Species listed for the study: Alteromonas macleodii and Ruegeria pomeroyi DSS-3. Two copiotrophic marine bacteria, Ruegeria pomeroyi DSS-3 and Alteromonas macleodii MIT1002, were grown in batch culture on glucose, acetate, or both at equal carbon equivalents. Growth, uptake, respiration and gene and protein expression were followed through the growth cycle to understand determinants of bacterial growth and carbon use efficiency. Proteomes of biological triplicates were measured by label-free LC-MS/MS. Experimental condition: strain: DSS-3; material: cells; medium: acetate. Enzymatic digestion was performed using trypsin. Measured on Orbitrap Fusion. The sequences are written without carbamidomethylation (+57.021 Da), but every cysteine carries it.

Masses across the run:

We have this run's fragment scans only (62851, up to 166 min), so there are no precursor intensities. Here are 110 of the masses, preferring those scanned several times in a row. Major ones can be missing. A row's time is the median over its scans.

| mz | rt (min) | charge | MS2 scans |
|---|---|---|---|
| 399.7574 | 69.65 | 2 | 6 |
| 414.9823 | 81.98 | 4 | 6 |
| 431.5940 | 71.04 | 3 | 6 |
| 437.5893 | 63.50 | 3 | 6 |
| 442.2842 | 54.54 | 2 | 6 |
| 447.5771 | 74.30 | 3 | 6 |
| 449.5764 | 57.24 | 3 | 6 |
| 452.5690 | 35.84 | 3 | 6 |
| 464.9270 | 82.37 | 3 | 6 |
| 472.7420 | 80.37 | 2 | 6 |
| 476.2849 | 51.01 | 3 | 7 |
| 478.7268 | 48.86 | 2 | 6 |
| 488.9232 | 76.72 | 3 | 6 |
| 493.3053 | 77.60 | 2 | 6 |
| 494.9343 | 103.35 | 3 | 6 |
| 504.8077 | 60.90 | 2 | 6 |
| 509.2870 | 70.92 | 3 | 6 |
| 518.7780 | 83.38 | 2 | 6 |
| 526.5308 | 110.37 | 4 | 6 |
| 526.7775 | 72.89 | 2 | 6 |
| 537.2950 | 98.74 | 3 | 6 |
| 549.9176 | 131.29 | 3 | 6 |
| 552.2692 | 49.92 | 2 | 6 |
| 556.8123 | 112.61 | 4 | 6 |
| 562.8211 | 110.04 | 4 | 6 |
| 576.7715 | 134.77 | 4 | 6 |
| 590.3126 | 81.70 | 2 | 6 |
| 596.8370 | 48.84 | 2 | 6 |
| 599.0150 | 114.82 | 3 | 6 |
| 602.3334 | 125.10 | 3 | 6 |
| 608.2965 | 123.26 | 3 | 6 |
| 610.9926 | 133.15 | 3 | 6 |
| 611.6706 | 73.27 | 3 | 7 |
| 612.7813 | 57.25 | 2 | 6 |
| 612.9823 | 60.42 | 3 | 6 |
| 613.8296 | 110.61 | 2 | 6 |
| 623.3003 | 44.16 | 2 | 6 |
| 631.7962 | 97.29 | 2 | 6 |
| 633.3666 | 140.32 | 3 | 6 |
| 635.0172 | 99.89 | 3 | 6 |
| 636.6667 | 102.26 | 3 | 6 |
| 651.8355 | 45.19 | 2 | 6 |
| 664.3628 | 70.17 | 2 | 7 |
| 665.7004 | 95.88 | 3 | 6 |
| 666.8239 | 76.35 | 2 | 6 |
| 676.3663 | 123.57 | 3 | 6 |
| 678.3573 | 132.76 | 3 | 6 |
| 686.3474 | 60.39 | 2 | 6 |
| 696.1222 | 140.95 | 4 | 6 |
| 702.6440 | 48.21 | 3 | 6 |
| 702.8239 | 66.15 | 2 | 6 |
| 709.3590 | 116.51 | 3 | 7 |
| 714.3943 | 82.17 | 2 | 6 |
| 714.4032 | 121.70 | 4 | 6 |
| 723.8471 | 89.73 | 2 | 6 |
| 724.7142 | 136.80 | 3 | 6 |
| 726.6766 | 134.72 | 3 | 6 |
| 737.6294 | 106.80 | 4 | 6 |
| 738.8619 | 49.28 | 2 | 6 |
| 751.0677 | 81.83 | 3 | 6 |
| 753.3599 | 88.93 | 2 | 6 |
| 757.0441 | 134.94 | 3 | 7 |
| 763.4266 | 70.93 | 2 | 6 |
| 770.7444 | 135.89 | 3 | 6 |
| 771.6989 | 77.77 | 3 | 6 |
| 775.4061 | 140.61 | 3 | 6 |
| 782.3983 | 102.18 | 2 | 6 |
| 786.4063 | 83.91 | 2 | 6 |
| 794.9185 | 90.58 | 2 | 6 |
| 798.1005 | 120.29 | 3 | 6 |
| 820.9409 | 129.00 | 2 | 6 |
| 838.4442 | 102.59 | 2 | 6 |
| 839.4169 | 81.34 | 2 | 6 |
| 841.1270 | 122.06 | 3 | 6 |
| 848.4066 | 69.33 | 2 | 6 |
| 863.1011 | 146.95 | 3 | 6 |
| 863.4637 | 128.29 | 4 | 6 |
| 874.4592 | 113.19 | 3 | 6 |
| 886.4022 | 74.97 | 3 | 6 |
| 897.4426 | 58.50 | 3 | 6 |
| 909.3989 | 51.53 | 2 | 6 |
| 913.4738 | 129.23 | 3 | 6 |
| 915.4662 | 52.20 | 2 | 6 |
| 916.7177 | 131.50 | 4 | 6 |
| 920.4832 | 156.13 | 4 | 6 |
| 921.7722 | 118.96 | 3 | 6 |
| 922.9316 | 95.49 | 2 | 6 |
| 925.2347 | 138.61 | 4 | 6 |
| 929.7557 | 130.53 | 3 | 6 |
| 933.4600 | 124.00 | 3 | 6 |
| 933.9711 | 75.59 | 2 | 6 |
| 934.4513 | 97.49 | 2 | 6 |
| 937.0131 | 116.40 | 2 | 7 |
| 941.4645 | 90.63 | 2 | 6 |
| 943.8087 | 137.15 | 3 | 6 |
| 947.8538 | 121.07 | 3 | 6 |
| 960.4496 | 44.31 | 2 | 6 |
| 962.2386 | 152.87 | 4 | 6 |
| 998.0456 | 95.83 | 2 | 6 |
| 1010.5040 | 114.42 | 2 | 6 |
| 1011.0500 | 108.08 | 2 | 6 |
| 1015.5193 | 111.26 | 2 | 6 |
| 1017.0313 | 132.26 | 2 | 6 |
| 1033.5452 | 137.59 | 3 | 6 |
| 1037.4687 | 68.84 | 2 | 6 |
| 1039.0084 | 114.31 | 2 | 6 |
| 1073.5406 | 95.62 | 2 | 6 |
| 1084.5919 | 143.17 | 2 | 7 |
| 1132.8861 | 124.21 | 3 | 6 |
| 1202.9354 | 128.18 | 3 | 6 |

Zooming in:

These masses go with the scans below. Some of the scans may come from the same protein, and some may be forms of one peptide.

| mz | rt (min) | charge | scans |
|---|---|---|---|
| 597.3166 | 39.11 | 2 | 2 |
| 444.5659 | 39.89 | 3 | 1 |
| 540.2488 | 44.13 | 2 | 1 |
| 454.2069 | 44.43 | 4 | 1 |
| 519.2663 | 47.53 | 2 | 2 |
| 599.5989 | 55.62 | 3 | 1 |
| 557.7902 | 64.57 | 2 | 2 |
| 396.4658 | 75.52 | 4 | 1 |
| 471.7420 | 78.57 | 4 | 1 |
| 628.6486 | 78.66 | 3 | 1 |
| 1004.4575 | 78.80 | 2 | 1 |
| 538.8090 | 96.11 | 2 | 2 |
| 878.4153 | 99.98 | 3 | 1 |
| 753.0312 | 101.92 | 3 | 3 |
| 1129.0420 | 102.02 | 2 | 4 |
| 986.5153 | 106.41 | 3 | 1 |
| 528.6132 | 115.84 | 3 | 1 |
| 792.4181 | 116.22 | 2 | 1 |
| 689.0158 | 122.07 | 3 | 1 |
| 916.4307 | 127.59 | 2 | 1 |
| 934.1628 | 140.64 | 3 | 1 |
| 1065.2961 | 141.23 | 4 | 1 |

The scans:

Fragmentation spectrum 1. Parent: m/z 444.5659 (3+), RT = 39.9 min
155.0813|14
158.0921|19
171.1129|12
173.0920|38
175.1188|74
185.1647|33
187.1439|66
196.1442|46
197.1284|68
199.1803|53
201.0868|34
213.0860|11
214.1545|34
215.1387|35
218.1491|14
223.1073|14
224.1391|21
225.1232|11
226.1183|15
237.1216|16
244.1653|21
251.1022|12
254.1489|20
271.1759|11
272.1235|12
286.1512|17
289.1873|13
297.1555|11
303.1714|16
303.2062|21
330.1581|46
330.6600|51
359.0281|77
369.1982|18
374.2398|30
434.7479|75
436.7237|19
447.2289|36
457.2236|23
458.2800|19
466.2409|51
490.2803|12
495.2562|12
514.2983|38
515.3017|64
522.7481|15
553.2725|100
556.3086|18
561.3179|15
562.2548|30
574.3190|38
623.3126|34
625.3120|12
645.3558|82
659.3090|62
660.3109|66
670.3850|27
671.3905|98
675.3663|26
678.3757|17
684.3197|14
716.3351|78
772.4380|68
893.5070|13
Best hit: RREEAEAAMIR
Confidence: probable
From: Transcriptional regulator, GntR family (SPO0762, Q5LVE0)
Interpreted peaks: y(1)-NH3 158.0921 | y(1) 175.1188 | y(2)-NH3 271.1759 | b(4) 2+ 286.1512 | b(8) 2+ 457.2236 | y(4) 490.2803 | b(9) 2+ 522.7481 | y(5) 561.3179

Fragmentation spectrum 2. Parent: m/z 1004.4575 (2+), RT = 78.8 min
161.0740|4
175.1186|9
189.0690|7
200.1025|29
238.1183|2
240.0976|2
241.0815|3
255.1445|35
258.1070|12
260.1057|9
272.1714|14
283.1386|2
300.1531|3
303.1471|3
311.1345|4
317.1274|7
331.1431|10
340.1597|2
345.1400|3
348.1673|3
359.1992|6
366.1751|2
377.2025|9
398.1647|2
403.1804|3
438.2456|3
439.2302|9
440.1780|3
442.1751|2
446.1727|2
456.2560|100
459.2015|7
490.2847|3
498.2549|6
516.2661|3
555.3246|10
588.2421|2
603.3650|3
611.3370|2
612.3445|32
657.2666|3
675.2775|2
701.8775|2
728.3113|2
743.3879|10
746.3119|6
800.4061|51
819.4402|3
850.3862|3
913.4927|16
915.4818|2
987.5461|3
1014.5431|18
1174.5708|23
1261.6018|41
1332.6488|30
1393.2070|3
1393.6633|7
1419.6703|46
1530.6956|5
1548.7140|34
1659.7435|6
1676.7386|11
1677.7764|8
Best hit: none found

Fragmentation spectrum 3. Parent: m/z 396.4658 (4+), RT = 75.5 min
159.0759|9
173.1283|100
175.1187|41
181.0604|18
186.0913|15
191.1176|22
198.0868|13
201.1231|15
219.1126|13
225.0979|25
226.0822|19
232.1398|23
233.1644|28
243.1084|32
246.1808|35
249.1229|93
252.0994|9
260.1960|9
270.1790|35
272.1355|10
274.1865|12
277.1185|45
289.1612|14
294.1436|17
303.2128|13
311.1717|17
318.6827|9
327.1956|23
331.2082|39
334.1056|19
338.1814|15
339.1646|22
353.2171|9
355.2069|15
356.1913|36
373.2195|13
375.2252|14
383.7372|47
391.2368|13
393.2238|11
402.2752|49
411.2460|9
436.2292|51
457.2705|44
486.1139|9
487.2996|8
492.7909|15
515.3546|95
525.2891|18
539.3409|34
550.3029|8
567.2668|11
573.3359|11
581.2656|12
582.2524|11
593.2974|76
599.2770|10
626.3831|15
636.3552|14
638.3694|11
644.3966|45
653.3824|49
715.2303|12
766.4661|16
Best hit: QNLQDAFLNHVRK
Confidence: secure
From: RNA-binding protein Hfq (hfq, Q5LRP4)
Interpreted peaks: b(2)-H2O 225.0979 | b(2)-NH3 226.0822 | b(2) 243.1084 | y(2) 303.2128 | y(5)-NH3 2+ 318.6827 | y(5) 2+ 327.1956 | b(3)-H2O 338.1814 | b(3)-NH3 339.1646 | b(3) 356.1913 | y(6)-NH3 2+ 375.2252 | y(6) 2+ 383.7372 | y(7) 2+ 457.2705 | y(8) 2+ 492.7909 | y(4) 539.3409 | y(9) 2+ 550.3029 | b(5)-H2O 581.2656 | b(5)-NH3 582.2524 | b(5) 599.2770 | y(5)-NH3 636.3552 | y(5) 653.3824 | y(6) 766.4661

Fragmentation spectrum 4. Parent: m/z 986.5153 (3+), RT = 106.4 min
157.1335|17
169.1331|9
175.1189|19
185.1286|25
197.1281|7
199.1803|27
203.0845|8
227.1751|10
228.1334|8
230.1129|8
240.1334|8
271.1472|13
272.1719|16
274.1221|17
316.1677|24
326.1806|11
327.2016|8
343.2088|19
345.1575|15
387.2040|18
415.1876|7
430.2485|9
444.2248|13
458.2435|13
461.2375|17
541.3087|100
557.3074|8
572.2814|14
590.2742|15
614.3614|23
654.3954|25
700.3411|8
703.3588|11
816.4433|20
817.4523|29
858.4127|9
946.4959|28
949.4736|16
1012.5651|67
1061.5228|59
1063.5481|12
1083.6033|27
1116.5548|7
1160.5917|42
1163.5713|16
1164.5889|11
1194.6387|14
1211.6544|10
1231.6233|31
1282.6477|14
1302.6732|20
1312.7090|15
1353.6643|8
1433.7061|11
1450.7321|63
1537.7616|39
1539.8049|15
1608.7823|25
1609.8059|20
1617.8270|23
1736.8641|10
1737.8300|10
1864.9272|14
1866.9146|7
Best hit: no peptide assigned

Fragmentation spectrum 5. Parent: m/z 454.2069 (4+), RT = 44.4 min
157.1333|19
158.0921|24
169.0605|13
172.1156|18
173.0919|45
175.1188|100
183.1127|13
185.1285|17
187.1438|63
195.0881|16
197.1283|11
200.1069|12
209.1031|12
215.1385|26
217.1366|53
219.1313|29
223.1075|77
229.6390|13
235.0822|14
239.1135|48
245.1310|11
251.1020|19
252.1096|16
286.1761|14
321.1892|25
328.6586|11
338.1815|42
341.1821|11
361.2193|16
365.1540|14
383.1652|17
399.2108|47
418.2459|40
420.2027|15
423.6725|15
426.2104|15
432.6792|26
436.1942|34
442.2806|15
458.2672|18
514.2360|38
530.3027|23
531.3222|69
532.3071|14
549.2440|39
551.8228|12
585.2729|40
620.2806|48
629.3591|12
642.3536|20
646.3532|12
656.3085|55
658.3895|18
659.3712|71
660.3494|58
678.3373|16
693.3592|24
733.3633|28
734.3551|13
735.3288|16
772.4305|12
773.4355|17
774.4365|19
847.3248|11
Best hit: QGEVDHDTYIAADSHR
Confidence: probable
From: Acetyltransferase, GNAT family (SPO3628, Q5LMD6)
Interpreted peaks: a(2) 158.0921 | b(2)-NH3 169.0605 | y(1) 175.1188 | y(3) 2+ 200.1069 | y(6) 2+ 328.6586 | y(3) 399.2108 | b(8)-H2O 2+ 432.6792 | y(4) 514.2360 | y(5) 585.2729 | y(6) 656.3085
Probable second peptide in the scan: TALAMGADR/2 at m/z 453.23, with b(2) 173.0919 | b(3) 286.1761 | y(5) 549.2440 | y(6) 620.2806 | y(7) 733.3633

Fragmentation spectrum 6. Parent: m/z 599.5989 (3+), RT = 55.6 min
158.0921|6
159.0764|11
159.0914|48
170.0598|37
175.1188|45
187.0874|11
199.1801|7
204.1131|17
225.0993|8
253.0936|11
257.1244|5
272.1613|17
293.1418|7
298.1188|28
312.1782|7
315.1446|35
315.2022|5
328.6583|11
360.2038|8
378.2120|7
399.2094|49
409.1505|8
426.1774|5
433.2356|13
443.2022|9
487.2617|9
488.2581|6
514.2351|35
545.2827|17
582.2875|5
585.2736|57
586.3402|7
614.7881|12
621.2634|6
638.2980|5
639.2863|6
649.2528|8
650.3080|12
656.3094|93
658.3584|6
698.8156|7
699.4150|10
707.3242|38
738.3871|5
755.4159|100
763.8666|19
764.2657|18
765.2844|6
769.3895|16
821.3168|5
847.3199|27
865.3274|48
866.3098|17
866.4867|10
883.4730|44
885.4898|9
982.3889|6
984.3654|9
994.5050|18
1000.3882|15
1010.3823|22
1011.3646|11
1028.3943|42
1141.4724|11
Compared with scan 5, this peptide measures about 17.02 Da lighter. Recurring here: that scan's y(1), y(3), y(4), y(5), y(6) and y(6) 2+.
Best hit: (-17.03)-QGEVDHDTYIAADSHR
Confidence: secure
From: Acetyltransferase, GNAT family (SPO3628, Q5LMD6)
Interpreted peaks: y(1)-NH3 158.0921 | y(1) 175.1188 | int SH 225.0993 | int DH 253.0936 | y(5) 2+ 293.1418 | y(2) 312.1782 | y(6) 2+ 328.6583 | y(3) 399.2094 | y(4) 514.2351 | y(5) 585.2736 | a(6) 621.2634 | y(6)-H2O 638.2980 | y(6)-NH3 639.2863 | b(6) 649.2528 | y(6) 656.3094 | y(7) 769.3895 | b(8)-H2O 847.3199 | b(8) 865.3274 | b(9)-H2O 1010.3823 | b(9)-NH3 1011.3646 | b(9) 1028.3943 | b(10) 1141.4724

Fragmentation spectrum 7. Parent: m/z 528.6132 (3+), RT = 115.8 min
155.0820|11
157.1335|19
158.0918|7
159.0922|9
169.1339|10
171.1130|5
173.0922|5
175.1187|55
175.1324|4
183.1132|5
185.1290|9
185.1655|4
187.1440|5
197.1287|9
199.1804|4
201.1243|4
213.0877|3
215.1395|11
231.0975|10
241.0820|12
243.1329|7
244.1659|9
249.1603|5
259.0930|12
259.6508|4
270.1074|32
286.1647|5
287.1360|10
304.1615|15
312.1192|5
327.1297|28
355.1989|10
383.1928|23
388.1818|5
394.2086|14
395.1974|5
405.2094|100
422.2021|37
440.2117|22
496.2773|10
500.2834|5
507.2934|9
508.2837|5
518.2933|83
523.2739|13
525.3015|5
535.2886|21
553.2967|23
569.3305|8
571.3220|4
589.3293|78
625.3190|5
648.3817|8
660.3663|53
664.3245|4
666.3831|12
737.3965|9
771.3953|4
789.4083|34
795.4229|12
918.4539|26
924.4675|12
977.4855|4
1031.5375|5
Best hit: LGPGDLLEEAALTER
Confidence: secure
From: Transcriptional regulator, GntR family (SPO0762, Q5LVE0)
Interpreted peaks: int GP 155.0820 | int AL-CO 157.1335 | y(1)-NH3 158.0918 | b(2) 171.1130 | y(1) 175.1187 | int AL 185.1290 | int LT-CO 187.1440 | int LT-H2O 197.1287 | int TE-H2O 213.0877 | int LT 215.1395 | int TE 231.0975 | int EE-H2O 241.0820 | int LE 243.1329 | int EE 259.0930 | y(4) 2+ 259.6508 | int PGD 270.1074 | y(5)-H2O 2+ 286.1647 | y(2)-NH3 287.1360 | y(2) 304.1615 | int GPGD 327.1297 | int PGDL 383.1928 | y(3)-NH3 388.1818 | y(3) 405.2094 | b(5)-H2O 422.2021 | b(5) 440.2117 | int PGDLL 496.2773 | y(4)-H2O 500.2834 | y(4) 518.2933 | a(6) 525.3015 | b(6)-H2O 535.2886 | b(6) 553.2967 | y(5)-H2O 571.3220 | y(5) 589.3293 | int PGDLLE 625.3190 | y(6) 660.3663 | b(7) 666.3831 | y(7)-H2O 771.3953 | y(7) 789.4083 | b(8) 795.4229 | y(8) 918.4539 | b(9) 924.4675 | b(10)-H2O 977.4855 | y(9) 1031.5375

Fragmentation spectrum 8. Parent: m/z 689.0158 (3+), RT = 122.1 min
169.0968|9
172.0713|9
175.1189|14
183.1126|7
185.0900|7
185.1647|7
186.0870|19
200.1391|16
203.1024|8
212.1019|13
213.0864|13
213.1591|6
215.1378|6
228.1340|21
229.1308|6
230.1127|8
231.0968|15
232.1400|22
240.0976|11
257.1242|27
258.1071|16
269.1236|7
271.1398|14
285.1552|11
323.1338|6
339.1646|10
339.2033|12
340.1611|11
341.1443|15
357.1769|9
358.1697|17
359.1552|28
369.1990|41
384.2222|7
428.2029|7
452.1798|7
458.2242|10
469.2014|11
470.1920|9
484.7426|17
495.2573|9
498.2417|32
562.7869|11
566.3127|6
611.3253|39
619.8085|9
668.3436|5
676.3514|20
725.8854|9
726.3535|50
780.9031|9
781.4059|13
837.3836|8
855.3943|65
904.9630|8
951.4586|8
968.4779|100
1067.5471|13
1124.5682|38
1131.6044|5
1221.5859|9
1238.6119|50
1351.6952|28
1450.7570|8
Best hit: AGQTEQVLNGVLEDIEHGR
Confidence: secure
From: Transcriptional regulator, GntR family (SPO0762, Q5LVE0)
Interpreted peaks: int NG 172.0713 | y(1) 175.1189 | int VL-CO 185.1647 | int GQ 186.0870 | int QV-CO 200.1391 | int TE-CO 203.1024 | int QT-H2O 212.1019 | int TE-H2O 213.0864 | int VL 213.1591 | int QV 228.1340 | a(3) 229.1308 | int QT 230.1127 | int TE 231.0968 | y(2) 232.1400 | b(3)-NH3 240.0976 | b(3) 257.1242 | int EQ 258.1071 | int NGV 271.1398 | int LNG 285.1552 | int EQV-H2O 339.1646 | b(4)-H2O 340.1611 | b(4)-NH3 341.1443 | int EQV 357.1769 | b(4) 358.1697 | int QTE 359.1552 | y(3) 369.1990 | int VLNG 384.2222 | y(7) 2+ 428.2029 | int TEQV 458.2242 | b(5)-H2O 469.2014 | b(5)-NH3 470.1920 | y(8) 2+ 484.7426 | y(4) 498.2417 | y(10) 2+ 562.7869 | y(5) 611.3253 | y(11) 2+ 619.8085 | y(12) 2+ 676.3514 | y(13) 2+ 725.8854 | y(6) 726.3535 | y(14)-H2O 2+ 780.9031 | y(14)-NH3 2+ 781.4059 | y(7)-H2O 837.3836 | y(7) 855.3943 | y(16) 2+ 904.9630 | y(8)-NH3 951.4586 | y(8) 968.4779 | y(9) 1067.5471 | y(10) 1124.5682 | y(11)-NH3 1221.5859 | y(11) 1238.6119 | y(12) 1351.6952 | y(13) 1450.7570

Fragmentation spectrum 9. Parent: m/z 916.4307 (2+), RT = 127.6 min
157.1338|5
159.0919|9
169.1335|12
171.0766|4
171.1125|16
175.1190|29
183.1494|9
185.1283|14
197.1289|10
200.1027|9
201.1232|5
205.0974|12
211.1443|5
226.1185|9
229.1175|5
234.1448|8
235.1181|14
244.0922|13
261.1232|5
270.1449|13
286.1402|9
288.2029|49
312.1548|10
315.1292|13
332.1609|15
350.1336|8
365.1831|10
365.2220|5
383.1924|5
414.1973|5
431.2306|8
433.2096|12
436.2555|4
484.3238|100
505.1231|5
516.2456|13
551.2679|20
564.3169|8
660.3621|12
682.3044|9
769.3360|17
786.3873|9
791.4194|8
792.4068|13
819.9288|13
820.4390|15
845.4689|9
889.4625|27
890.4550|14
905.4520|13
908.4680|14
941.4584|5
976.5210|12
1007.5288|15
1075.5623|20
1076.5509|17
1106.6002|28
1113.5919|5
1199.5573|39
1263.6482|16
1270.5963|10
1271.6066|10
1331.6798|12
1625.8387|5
Best hit: FGLDGAAPYAVSMWMSK with an M+1 precursor
Confidence: secure
From: Acetyltransferase, GNAT family (SPO3628, Q5LMD6)
Interpreted peaks: imm(W) 159.0919 | b(2) 205.0974 | y(2) 234.1448 | y(3) 365.1831 | b(4) 433.2096 | y(4) 551.2679 | y(5) 682.3044 | y(6) 769.3360 | y(10) 1199.5573 | y(11) 1270.5963 | y(11) iso1 1271.6066

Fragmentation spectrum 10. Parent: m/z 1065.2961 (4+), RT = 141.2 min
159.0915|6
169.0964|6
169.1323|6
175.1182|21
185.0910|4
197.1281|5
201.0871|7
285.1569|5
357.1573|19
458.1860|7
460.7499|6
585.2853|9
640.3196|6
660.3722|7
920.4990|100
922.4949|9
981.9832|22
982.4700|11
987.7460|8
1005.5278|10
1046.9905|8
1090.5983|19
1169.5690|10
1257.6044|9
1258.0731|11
Best hit: none found

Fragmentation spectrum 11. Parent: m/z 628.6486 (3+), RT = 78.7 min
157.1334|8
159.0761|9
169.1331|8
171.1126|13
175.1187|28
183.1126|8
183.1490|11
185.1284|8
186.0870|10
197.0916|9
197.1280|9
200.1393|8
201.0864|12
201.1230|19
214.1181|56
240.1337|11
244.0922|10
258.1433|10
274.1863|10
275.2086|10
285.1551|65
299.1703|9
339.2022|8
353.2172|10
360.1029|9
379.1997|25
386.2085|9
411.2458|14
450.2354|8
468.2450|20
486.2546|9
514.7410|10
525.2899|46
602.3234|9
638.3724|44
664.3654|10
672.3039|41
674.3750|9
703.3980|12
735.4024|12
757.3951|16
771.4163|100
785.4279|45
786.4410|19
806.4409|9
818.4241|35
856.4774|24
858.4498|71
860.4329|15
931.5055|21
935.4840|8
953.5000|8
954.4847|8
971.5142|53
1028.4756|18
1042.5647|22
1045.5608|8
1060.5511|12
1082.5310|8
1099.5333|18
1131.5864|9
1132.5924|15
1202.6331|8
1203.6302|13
Best hit: ASDRQNLQDAFLNHVR
Confidence: probable
From: RNA-binding protein Hfq (hfq, Q5LRP4)
Interpreted peaks: b(2) 159.0761 | y(1) 175.1187 | y(2) 274.1863 | y(3) 411.2458 | y(8) 2+ 486.2546 | b(9) 2+ 514.7410 | y(4) 525.2899 | y(5) 638.3724 | b(6) 672.3039 | y(7) 856.4774 | y(8)-H2O 953.5000 | y(8)-NH3 954.4847 | y(8) 971.5142 | b(9) 1028.4756 | y(9)-NH3 1082.5310
Probable second peptide in the scan: EVKEPVAAEIDDELAKK/3 at m/z 628.67, with y(2) 275.2086 | y(6) 703.3980 | y(7) 818.4241 | y(8) 931.5055 | y(9) 1060.5511 | y(10) 1131.5864

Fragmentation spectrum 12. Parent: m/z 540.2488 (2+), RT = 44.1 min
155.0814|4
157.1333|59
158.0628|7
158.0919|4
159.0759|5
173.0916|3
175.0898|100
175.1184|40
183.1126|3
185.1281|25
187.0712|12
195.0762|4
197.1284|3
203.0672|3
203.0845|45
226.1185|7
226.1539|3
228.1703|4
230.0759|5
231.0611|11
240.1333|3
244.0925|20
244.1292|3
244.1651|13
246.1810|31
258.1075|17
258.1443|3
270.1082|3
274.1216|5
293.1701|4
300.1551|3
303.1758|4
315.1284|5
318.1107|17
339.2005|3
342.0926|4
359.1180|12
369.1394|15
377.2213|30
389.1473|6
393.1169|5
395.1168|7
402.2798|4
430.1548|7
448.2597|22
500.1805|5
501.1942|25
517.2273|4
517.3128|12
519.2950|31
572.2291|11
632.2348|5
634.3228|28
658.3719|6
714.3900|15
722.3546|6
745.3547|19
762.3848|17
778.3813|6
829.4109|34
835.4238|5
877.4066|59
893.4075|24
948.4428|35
Best hit: MADQDAAMVK
Confidence: secure
From: Medium-chain specific acyl-CoA dehydrogenase, mitochondrial (SPO2698, Q5LPZ8)
Interpreted peaks: int AD-CO 159.0759 | a(2) 175.0898 | int AD 187.0712 | b(2) 203.0845 | y(2)-H2O 228.1703 | int DQ 244.0925 | y(2) 246.1810 | int DAA 258.1075 | int AAM 274.1216 | int ADQ 315.1284 | b(3) 318.1107 | int DQD 359.1180 | y(3) 377.2213 | int DAAM 389.1473 | int ADQD 430.1548 | y(4) 448.2597 | y(5) 519.2950 | b(6) 632.2348 | y(6) 634.3228 | y(7)-NH3 745.3547 | y(7) 762.3848 | y(8) 877.4066 | y(9) 948.4428

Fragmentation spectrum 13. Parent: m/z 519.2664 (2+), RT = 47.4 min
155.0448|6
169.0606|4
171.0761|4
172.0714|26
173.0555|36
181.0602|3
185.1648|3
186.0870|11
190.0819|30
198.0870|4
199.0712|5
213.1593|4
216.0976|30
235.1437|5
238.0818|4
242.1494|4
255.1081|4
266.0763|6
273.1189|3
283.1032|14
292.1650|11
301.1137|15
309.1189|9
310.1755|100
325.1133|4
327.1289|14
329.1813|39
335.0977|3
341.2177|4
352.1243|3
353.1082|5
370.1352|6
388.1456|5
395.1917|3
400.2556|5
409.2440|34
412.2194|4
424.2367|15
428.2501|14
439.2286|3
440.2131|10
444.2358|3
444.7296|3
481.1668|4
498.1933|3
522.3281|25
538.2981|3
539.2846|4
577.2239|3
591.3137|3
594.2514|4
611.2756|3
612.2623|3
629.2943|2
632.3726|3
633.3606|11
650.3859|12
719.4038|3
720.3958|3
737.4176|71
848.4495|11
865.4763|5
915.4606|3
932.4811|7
Best hit: DGQSQLVYK
Confidence: secure
From: RNA-binding protein Hfq (hfq, Q5LRP4)
Interpreted peaks: b(2)-H2O 155.0448 | b(2) 173.0555 | int LV-CO 185.1648 | int GQ 186.0870 | int QS-H2O 198.0870 | int LV 213.1593 | int QS 216.0976 | int QL 242.1494 | a(3) 273.1189 | b(3)-H2O 283.1032 | y(2)-H2O 292.1650 | b(3) 301.1137 | y(2) 310.1755 | int SQL 329.1813 | int QLV 341.2177 | b(4)-H2O 370.1352 | b(4) 388.1456 | y(3) 409.2440 | y(7)-H2O 2+ 424.2367 | int SQLV 428.2501 | b(5)-H2O 498.1933 | y(4) 522.3281 | b(6)-H2O 611.2756 | b(6)-NH3 612.2623 | b(6) 629.2943 | y(5)-NH3 633.3606 | y(5) 650.3859 | y(6)-H2O 719.4038 | y(6)-NH3 720.3958 | y(6) 737.4176 | y(7)-NH3 848.4495 | y(7) 865.4763

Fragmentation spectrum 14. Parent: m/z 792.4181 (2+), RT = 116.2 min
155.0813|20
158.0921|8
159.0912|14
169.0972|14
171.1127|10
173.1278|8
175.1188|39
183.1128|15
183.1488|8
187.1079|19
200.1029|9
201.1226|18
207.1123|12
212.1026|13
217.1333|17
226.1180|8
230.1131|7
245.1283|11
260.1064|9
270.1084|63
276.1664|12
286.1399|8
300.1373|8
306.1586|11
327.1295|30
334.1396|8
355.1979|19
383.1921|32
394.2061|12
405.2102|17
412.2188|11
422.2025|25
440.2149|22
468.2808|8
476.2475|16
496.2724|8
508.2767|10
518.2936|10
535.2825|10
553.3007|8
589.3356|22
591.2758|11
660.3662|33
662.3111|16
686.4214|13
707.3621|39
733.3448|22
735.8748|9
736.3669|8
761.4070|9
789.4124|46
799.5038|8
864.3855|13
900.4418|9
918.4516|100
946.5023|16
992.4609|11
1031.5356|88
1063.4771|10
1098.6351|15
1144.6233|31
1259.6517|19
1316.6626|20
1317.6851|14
Same neutral mass as scan 7, in a different charge state and at about the same time. Shared peaks include that scan's y(1), y(3), y(4), y(5), y(6), y(7), y(8) and y(9).
Best hit: LGPGDLLEEAALTER
Confidence: secure
From: Transcriptional regulator, GntR family (SPO0762, Q5LVE0)
Interpreted peaks: int GP 155.0813 | y(1)-NH3 158.0921 | b(2) 171.1127 | y(1) 175.1188 | int GPG 212.1026 | int PGD 270.1084 | int GPGD 327.1295 | int PGDL 383.1921 | y(3) 405.2102 | a(5) 412.2188 | b(5)-H2O 422.2025 | b(5) 440.2149 | y(4) 518.2936 | b(6)-H2O 535.2825 | b(6) 553.3007 | y(5) 589.3356 | y(6) 660.3662 | y(13) 2+ 707.3621 | y(14) 2+ 735.8748 | y(7) 789.4124 | y(8)-H2O 900.4418 | y(8) 918.4516 | y(9) 1031.5356 | y(10) 1144.6233 | y(11) 1259.6517 | y(12) 1316.6626
Probable second peptide in the scan: EVGSQAVSYTTGVPAMIGAAQVLK/3 at m/z 793.08, with b(3) 286.1399 | y(7) 686.4214 | y(8) 799.5038 | y(11) 1098.6351

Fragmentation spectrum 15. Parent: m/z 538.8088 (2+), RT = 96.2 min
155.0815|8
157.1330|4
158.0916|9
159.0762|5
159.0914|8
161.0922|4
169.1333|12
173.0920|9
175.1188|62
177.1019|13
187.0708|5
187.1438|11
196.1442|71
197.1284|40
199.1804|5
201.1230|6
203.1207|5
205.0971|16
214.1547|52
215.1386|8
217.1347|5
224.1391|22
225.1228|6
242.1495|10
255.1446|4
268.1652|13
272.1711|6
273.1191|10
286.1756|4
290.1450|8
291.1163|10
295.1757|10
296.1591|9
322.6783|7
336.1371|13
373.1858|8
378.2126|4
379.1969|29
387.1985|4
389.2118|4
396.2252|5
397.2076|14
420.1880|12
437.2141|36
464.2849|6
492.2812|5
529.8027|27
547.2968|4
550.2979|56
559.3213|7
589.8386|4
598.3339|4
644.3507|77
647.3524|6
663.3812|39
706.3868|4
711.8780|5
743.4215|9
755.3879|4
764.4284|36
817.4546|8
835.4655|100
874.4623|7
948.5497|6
Best hit: QIATLIFDR
Confidence: secure
From: Transcriptional regulator, GntR family (SPO0762, Q5LVE0)
Interpreted peaks: int AT-H2O 155.0815 | y(1)-NH3 158.0916 | int AT 173.0920 | y(1) 175.1188 | int TL-CO 187.1438 | int TL-H2O 197.1284 | a(2) 214.1547 | int TL 215.1386 | b(2)-H2O 224.1391 | b(2)-NH3 225.1228 | b(2) 242.1495 | int IAT-H2O 268.1652 | y(2)-NH3 273.1191 | int IAT 286.1756 | y(2) 290.1450 | b(3)-H2O 295.1757 | b(3)-NH3 296.1591 | b(4)-H2O 396.2252 | b(4)-NH3 397.2076 | y(3)-NH3 420.1880 | y(3) 437.2141 | precursor-H2O 2+ 529.8027 | y(4) 550.2979 | y(5) 663.3812 | y(6) 764.4284 | y(7)-H2O 817.4546 | y(7) 835.4655 | y(8) 948.5497
Probable second peptide in the scan: GFMVPFQPR/2 at m/z 539.78, with b(2) 205.0971 | y(2) 272.1711 | b(3) 336.1371 | y(4) 547.2968 | y(5) 644.3507 | y(6) 743.4215 | y(7) 874.4623

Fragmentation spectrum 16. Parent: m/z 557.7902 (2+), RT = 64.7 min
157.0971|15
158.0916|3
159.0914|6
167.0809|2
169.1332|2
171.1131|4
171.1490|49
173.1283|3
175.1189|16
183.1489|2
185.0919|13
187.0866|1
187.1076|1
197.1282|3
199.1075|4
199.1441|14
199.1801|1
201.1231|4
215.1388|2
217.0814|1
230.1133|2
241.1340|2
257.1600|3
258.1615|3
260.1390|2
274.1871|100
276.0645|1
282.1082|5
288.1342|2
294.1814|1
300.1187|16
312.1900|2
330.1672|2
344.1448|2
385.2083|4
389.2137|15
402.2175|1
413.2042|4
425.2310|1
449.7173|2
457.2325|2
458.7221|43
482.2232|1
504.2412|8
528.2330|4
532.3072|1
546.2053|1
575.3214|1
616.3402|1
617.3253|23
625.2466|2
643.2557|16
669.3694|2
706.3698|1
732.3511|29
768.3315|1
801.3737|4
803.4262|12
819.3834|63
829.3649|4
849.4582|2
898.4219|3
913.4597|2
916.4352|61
Best hit: VVPSDLDDVR
Confidence: secure
From: Acetyltransferase, GNAT family (SPO3628, Q5LMD6)
Interpreted peaks: int PS-CO 157.0971 | y(1)-NH3 158.0916 | int PS-H2O 167.0809 | int VP-CO 169.1332 | a(2) 171.1490 | y(1) 175.1189 | int PS 185.0919 | int VP 197.1282 | b(2) 199.1441 | y(2)-NH3 257.1600 | y(2) 274.1871 | int PSD-H2O 282.1082 | int PSD 300.1187 | int DLD 344.1448 | y(3) 389.2137 | int PSDL 413.2042 | y(8)-H2O 2+ 449.7173 | y(8) 2+ 458.7221 | y(4) 504.2412 | int PSDLD 528.2330 | y(5) 617.3253 | int PSDLDD 643.2557 | y(6) 732.3511 | y(7)-H2O 801.3737 | y(7) 819.3834 | y(8)-H2O 898.4219 | y(8) 916.4352

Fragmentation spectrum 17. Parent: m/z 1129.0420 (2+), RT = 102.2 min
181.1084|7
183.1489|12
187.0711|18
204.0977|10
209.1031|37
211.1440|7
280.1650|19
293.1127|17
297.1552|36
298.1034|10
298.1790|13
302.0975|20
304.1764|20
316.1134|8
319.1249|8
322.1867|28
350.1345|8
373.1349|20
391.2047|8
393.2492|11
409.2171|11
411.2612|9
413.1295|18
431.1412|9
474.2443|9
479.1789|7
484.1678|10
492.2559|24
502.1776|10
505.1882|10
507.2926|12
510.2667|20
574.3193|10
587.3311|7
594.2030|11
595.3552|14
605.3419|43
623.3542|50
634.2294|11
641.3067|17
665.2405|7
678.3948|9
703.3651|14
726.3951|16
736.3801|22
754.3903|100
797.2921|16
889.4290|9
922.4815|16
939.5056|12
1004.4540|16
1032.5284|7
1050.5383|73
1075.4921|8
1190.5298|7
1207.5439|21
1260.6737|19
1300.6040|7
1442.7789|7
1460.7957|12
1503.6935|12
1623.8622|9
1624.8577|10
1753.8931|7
Best hit: HAISTIMPAQPISLYEGEDAN
Confidence: secure
From: RNA-binding protein Hfq (hfq, Q5LRP4)
Interpreted peaks: a(2) 181.1084 | int PI-CO 183.1489 | y(2)-NH3 187.0711 | y(2) 204.0977 | b(2) 209.1031 | int PI 211.1440 | int YE 293.1127 | int PAQ 297.1552 | int EGE-H2O 298.1034 | y(3)-NH3 302.0975 | b(3)-H2O 304.1764 | int EGE 316.1134 | y(3) 319.1249 | b(3) 322.1867 | int YEG 350.1345 | int GEDA 373.1349 | b(4)-H2O 391.2047 | b(4) 409.2171 | int PISL 411.2612 | y(4)-NH3 431.1412 | int YEGE 479.1789 | b(5)-H2O 492.2559 | y(5) 505.1882 | int PAQPI 507.2926 | b(5) 510.2667 | int PISLY 574.3193 | a(6) 595.3552 | b(6)-H2O 605.3419 | b(6) 623.3542 | y(6) 634.2294 | int PISLYE 703.3651 | a(7) 726.3951 | b(7)-H2O 736.3801 | b(7) 754.3903 | y(7) 797.2921 | b(9) 922.4815 | b(10)-H2O 1032.5284 | b(10) 1050.5383 | y(11)-NH3 1190.5298 | y(11) 1207.5439 | b(12) 1260.6737 | b(14)-H2O 1442.7789 | b(14) 1460.7957 | y(14) 1503.6935 | b(15) 1623.8622 | b(15) iso1 1624.8577

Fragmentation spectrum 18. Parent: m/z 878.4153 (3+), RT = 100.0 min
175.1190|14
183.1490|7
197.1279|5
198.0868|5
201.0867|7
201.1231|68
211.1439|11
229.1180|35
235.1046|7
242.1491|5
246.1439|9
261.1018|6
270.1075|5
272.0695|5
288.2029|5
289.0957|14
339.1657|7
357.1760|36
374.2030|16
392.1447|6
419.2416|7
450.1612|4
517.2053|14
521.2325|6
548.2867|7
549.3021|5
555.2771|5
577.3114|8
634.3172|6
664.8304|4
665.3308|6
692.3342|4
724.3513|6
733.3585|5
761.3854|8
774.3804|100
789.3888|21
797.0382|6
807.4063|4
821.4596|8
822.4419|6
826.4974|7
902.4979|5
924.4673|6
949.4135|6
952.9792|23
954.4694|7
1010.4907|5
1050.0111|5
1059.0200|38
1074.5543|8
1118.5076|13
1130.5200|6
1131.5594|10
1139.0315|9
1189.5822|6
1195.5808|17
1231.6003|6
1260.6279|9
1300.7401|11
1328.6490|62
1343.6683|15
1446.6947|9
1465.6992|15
Best hit: DLQCPDGPATLHPLGTADPEEMIR
Confidence: secure
From: Acetyltransferase, GNAT family (SPO3628, Q5LMD6)
Interpreted peaks: y(1) 175.1190 | int PL-CO 183.1490 | a(2) 201.1231 | int PL 211.1439 | b(2) 229.1180 | int LQ 242.1491 | int QC-CO 261.1018 | int PDG 270.1075 | y(2) 288.2029 | int QC 289.0957 | y(5) 2+ 339.1657 | b(3) 357.1760 | y(3) 419.2416 | b(4) 517.2053 | y(4) 548.2867 | int PLGTAD 555.2771 | y(12) 2+ 664.8304 | y(12) 2+ iso1 665.3308 | y(13)-H2O 2+ 724.3513 | y(13) 2+ 733.3585 | y(6) 774.3804 | y(17) 2+ 924.4673 | y(18) 2+ 952.9792 | y(19) 2+ 1010.4907 | y(20)-H2O 2+ 1050.0111 | y(20) 2+ 1059.0200 | y(10) 1118.5076 | y(21)-NH3 2+ 1130.5200 | y(21) 2+ 1139.0315 | y(11) 1231.6003 | y(12) 1328.6490 | y(13) 1465.6992

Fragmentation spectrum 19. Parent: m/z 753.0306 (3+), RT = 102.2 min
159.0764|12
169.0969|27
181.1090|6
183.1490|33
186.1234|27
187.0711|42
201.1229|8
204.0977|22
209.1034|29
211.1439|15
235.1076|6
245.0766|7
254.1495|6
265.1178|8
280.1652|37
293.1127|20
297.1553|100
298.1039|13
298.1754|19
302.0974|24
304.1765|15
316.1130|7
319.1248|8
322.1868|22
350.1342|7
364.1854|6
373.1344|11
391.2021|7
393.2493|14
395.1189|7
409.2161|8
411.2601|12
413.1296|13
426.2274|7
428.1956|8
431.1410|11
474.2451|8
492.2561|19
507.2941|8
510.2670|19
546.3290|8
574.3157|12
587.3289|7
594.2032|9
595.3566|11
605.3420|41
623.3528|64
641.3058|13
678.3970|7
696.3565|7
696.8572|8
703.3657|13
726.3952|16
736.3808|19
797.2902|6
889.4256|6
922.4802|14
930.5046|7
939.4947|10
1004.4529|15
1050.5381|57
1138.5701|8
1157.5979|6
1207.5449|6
Same neutral mass as scan 17, at another charge and at about the same time. Recurring here: scan 17's b(5), b(6), b(9), b(10), y(2), y(3), y(7) and y(11).
Best hit: HAISTIMPAQPISLYEGEDAN
Confidence: secure
From: RNA-binding protein Hfq (hfq, Q5LRP4)
Interpreted peaks: int PA 169.0969 | a(2) 181.1090 | int PI-CO 183.1490 | y(2)-NH3 187.0711 | int IS 201.1229 | y(2) 204.0977 | b(2) 209.1034 | int PI 211.1439 | int ED 245.0766 | int YE-CO 265.1178 | int PIS-H2O 280.1652 | int YE 293.1127 | int PAQ 297.1553 | int EGE-H2O 298.1039 | int PIS 298.1754 | y(3)-NH3 302.0974 | b(3)-H2O 304.1765 | int EGE 316.1130 | y(3) 319.1248 | b(3) 322.1868 | int YEG 350.1342 | int SLY 364.1854 | int GEDA 373.1344 | b(4) 409.2161 | int PISL 411.2601 | b(8) 2+ 426.2274 | int MPAQ 428.1956 | y(4)-NH3 431.1410 | b(5)-H2O 492.2561 | int PAQPI 507.2941 | b(5) 510.2670 | a(6) 595.3566 | b(6)-H2O 605.3420 | b(6) 623.3528 | int PISLYE 703.3657 | b(7)-H2O 736.3808 | y(7) 797.2902 | b(9) 922.4802 | b(10) 1050.5381 | y(11) 1207.5449

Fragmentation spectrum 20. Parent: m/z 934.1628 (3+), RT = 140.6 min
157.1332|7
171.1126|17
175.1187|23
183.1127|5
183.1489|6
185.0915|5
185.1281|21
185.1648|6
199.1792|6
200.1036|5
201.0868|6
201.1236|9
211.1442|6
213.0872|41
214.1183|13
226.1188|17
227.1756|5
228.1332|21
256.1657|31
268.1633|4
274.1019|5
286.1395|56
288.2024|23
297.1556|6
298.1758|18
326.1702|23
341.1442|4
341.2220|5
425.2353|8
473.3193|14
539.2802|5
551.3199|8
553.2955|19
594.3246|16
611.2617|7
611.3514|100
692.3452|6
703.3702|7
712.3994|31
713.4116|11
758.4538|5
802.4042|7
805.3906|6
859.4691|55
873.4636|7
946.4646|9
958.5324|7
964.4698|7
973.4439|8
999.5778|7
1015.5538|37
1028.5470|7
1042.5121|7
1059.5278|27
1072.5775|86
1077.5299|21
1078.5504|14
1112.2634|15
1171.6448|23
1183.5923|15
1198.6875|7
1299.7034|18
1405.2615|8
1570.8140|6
Best hit: ALAMTGFNASLPDIVQVGGVFTPPELR
Confidence: secure
From: Acetyltransferase, GNAT family (SPO3628, Q5LMD6)
Interpreted peaks: a(2) 157.1332 | y(1) 175.1187 | int SL-H2O 183.1127 | int LP-CO 183.1489 | int PD-CO 185.0915 | b(2) 185.1281 | int SL 201.1236 | int LP 211.1442 | int PD 213.0872 | int VGG 214.1183 | int VQ 228.1332 | b(3) 256.1657 | y(2) 288.2024 | int SLP 298.1758 | int LPD 326.1702 | int PDIVQ 553.2955 | y(5)-NH3 594.3246 | y(5) 611.3514 | b(7) 692.3452 | y(6) 712.3994 | y(7) 859.4691 | y(8) 958.5324 | y(9) 1015.5538 | b(11)-H2O 1059.5278 | y(10) 1072.5775 | b(11) 1077.5299 | y(11) 1171.6448 | y(12) 1299.7034

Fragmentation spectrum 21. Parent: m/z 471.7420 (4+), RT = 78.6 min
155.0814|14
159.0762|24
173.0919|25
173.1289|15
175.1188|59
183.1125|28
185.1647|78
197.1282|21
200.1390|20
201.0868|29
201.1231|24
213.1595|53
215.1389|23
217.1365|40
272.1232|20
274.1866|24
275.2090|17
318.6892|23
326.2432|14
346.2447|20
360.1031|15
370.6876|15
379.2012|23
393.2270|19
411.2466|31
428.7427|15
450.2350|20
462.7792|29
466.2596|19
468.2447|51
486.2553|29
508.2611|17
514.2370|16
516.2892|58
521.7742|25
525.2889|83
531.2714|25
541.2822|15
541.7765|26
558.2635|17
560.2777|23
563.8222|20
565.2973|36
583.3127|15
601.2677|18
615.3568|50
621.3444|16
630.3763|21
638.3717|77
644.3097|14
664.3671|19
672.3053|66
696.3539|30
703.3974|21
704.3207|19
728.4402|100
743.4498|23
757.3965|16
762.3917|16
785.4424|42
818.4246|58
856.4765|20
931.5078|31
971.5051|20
The same neutral mass as scan 11, at another charge and at about the same time. Recurring here: that scan's y(1), y(2), y(3), y(4), y(5), y(7), y(8) and y(8) 2+.
Best hit: ASDRQNLQDAFLNHVR
Confidence: secure
From: RNA-binding protein Hfq (hfq, Q5LRP4)
Interpreted peaks: b(2) 159.0762 | y(1) 175.1188 | y(2) 274.1866 | y(6) 2+ 393.2270 | y(3) 411.2466 | y(7) 2+ 428.7427 | y(8) 2+ 486.2553 | y(4)-NH3 508.2611 | int DRQN 514.2370 | y(4) 525.2889 | y(9)-H2O 2+ 541.2822 | y(9)-NH3 2+ 541.7765 | b(5) 558.2635 | y(5)-NH3 621.3444 | y(5) 638.3717 | a(6) 644.3097 | b(6) 672.3053 | y(6) 785.4424 | y(7) 856.4765 | y(8) 971.5051

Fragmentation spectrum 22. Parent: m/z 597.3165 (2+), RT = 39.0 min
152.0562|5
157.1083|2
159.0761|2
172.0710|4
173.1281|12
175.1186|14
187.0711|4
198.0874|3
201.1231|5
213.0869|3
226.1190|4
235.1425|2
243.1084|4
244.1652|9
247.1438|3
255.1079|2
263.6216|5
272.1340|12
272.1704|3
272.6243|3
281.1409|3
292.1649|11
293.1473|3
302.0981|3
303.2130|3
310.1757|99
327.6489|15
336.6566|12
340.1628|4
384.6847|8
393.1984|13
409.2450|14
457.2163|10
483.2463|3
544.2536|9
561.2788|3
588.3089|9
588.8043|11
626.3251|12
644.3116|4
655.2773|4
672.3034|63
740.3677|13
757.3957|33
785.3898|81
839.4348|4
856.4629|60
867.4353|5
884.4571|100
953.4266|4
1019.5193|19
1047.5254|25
Against scan 13, the neutral mass is about 156.10 Da heavier. Recurring here: scan 13's y(2) and y(3). Shifted by that mass: scan 13's b(3) to 457.2163 (b(4) here), b(4) to 544.2536 (b(5) here), b(6) to 785.3898 (b(7) here).
Best hit: RDGQSQLVYK
Confidence: secure
From: RNA-binding protein Hfq (hfq, Q5LRP4)
Interpreted peaks: b(2)-NH3 255.1079 | b(5)-H2O 2+ 263.6216 | b(2) 272.1340 | b(5) 2+ 272.6243 | y(2)-H2O 292.1649 | y(2)-NH3 293.1473 | y(2) 310.1757 | b(6)-H2O 2+ 327.6489 | b(6) 2+ 336.6566 | b(7)-NH3 2+ 384.6847 | b(7) 2+ 393.1984 | y(3) 409.2450 | b(4) 457.2163 | b(5) 544.2536 | precursor-H2O 2+ 588.3089 | precursor-NH3 2+ 588.8043 | a(6) 644.3116 | b(6)-NH3 655.2773 | b(6) 672.3034 | a(7) 757.3957 | b(7) 785.3898 | a(8) 856.4629 | b(8)-NH3 867.4353 | b(8) 884.4571 | y(9)-H2O 1019.5193 | b(9) 1047.5254

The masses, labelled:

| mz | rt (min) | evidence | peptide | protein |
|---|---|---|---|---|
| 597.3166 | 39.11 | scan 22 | RDGQSQLVYK | hfq |
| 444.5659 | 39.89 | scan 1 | RREEAEAAMIR | Transcriptional regulator, GntR family (Q5LVE0) |
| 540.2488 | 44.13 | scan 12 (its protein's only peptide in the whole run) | MADQDAAMVK | Medium-chain specific acyl-CoA dehydrogenase, mitochondrial (Q5LPZ8) (rests on one peptide) |
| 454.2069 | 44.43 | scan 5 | QGEVDHDTYIAADSHR | Acetyltransferase, GNAT family (Q5LMD6) |
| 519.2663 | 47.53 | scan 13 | DGQSQLVYK | hfq |
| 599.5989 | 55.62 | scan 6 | (-17.03)-QGEVDHDTYIAADSHR | Acetyltransferase, GNAT family (Q5LMD6) |
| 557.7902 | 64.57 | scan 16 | VVPSDLDDVR | Acetyltransferase, GNAT family (Q5LMD6) |
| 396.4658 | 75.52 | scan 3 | QNLQDAFLNHVRK | hfq |
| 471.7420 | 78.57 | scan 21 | ASDRQNLQDAFLNHVR | hfq |
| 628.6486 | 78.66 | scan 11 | ASDRQNLQDAFLNHVR | hfq |
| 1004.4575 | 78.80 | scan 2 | no label | - |
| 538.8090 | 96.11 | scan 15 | QIATLIFDR | Transcriptional regulator, GntR family (Q5LVE0) |
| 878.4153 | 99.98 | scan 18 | DLQCPDGPATLHPLGTADPEEMIR | Acetyltransferase, GNAT family (Q5LMD6) |
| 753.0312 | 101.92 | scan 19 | HAISTIMPAQPISLYEGEDAN | hfq |
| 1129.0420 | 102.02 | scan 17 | HAISTIMPAQPISLYEGEDAN | hfq |
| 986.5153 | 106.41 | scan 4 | no label | - |
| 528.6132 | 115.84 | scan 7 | LGPGDLLEEAALTER | Transcriptional regulator, GntR family (Q5LVE0) |
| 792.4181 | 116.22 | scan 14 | LGPGDLLEEAALTER | Transcriptional regulator, GntR family (Q5LVE0) |
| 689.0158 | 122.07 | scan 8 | AGQTEQVLNGVLEDIEHGR | Transcriptional regulator, GntR family (Q5LVE0) |
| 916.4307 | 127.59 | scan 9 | FGLDGAAPYAVSMWMSK with an M+1 precursor | Acetyltransferase, GNAT family (Q5LMD6) |
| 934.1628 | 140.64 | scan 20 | ALAMTGFNASLPDIVQVGGVFTPPELR | Acetyltransferase, GNAT family (Q5LMD6) |
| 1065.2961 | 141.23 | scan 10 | no label | - |

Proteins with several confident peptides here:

- Scans 1, 7, 8, 14 and 15: 4 peptides of Transcriptional regulator, GntR family (SPO0762, Q5LVE0). These scans cover residues 2-35 and 180-199 of its 216 residues.
- Scans 3, 11, 13, 17, 19, 21 and 22: 5 peptides of RNA-binding protein Hfq (hfq, Q5LRP4). These scans cover residues 2-18 and 49-79 of its 79 residues.
- Scans 5, 6, 9, 16, 18 and 20: 5 peptides of Acetyltransferase, GNAT family (SPO3628, Q5LMD6). These scans cover residues 6-15, 35-51, 128-151, 171-186 and 194-220 of its 281 residues.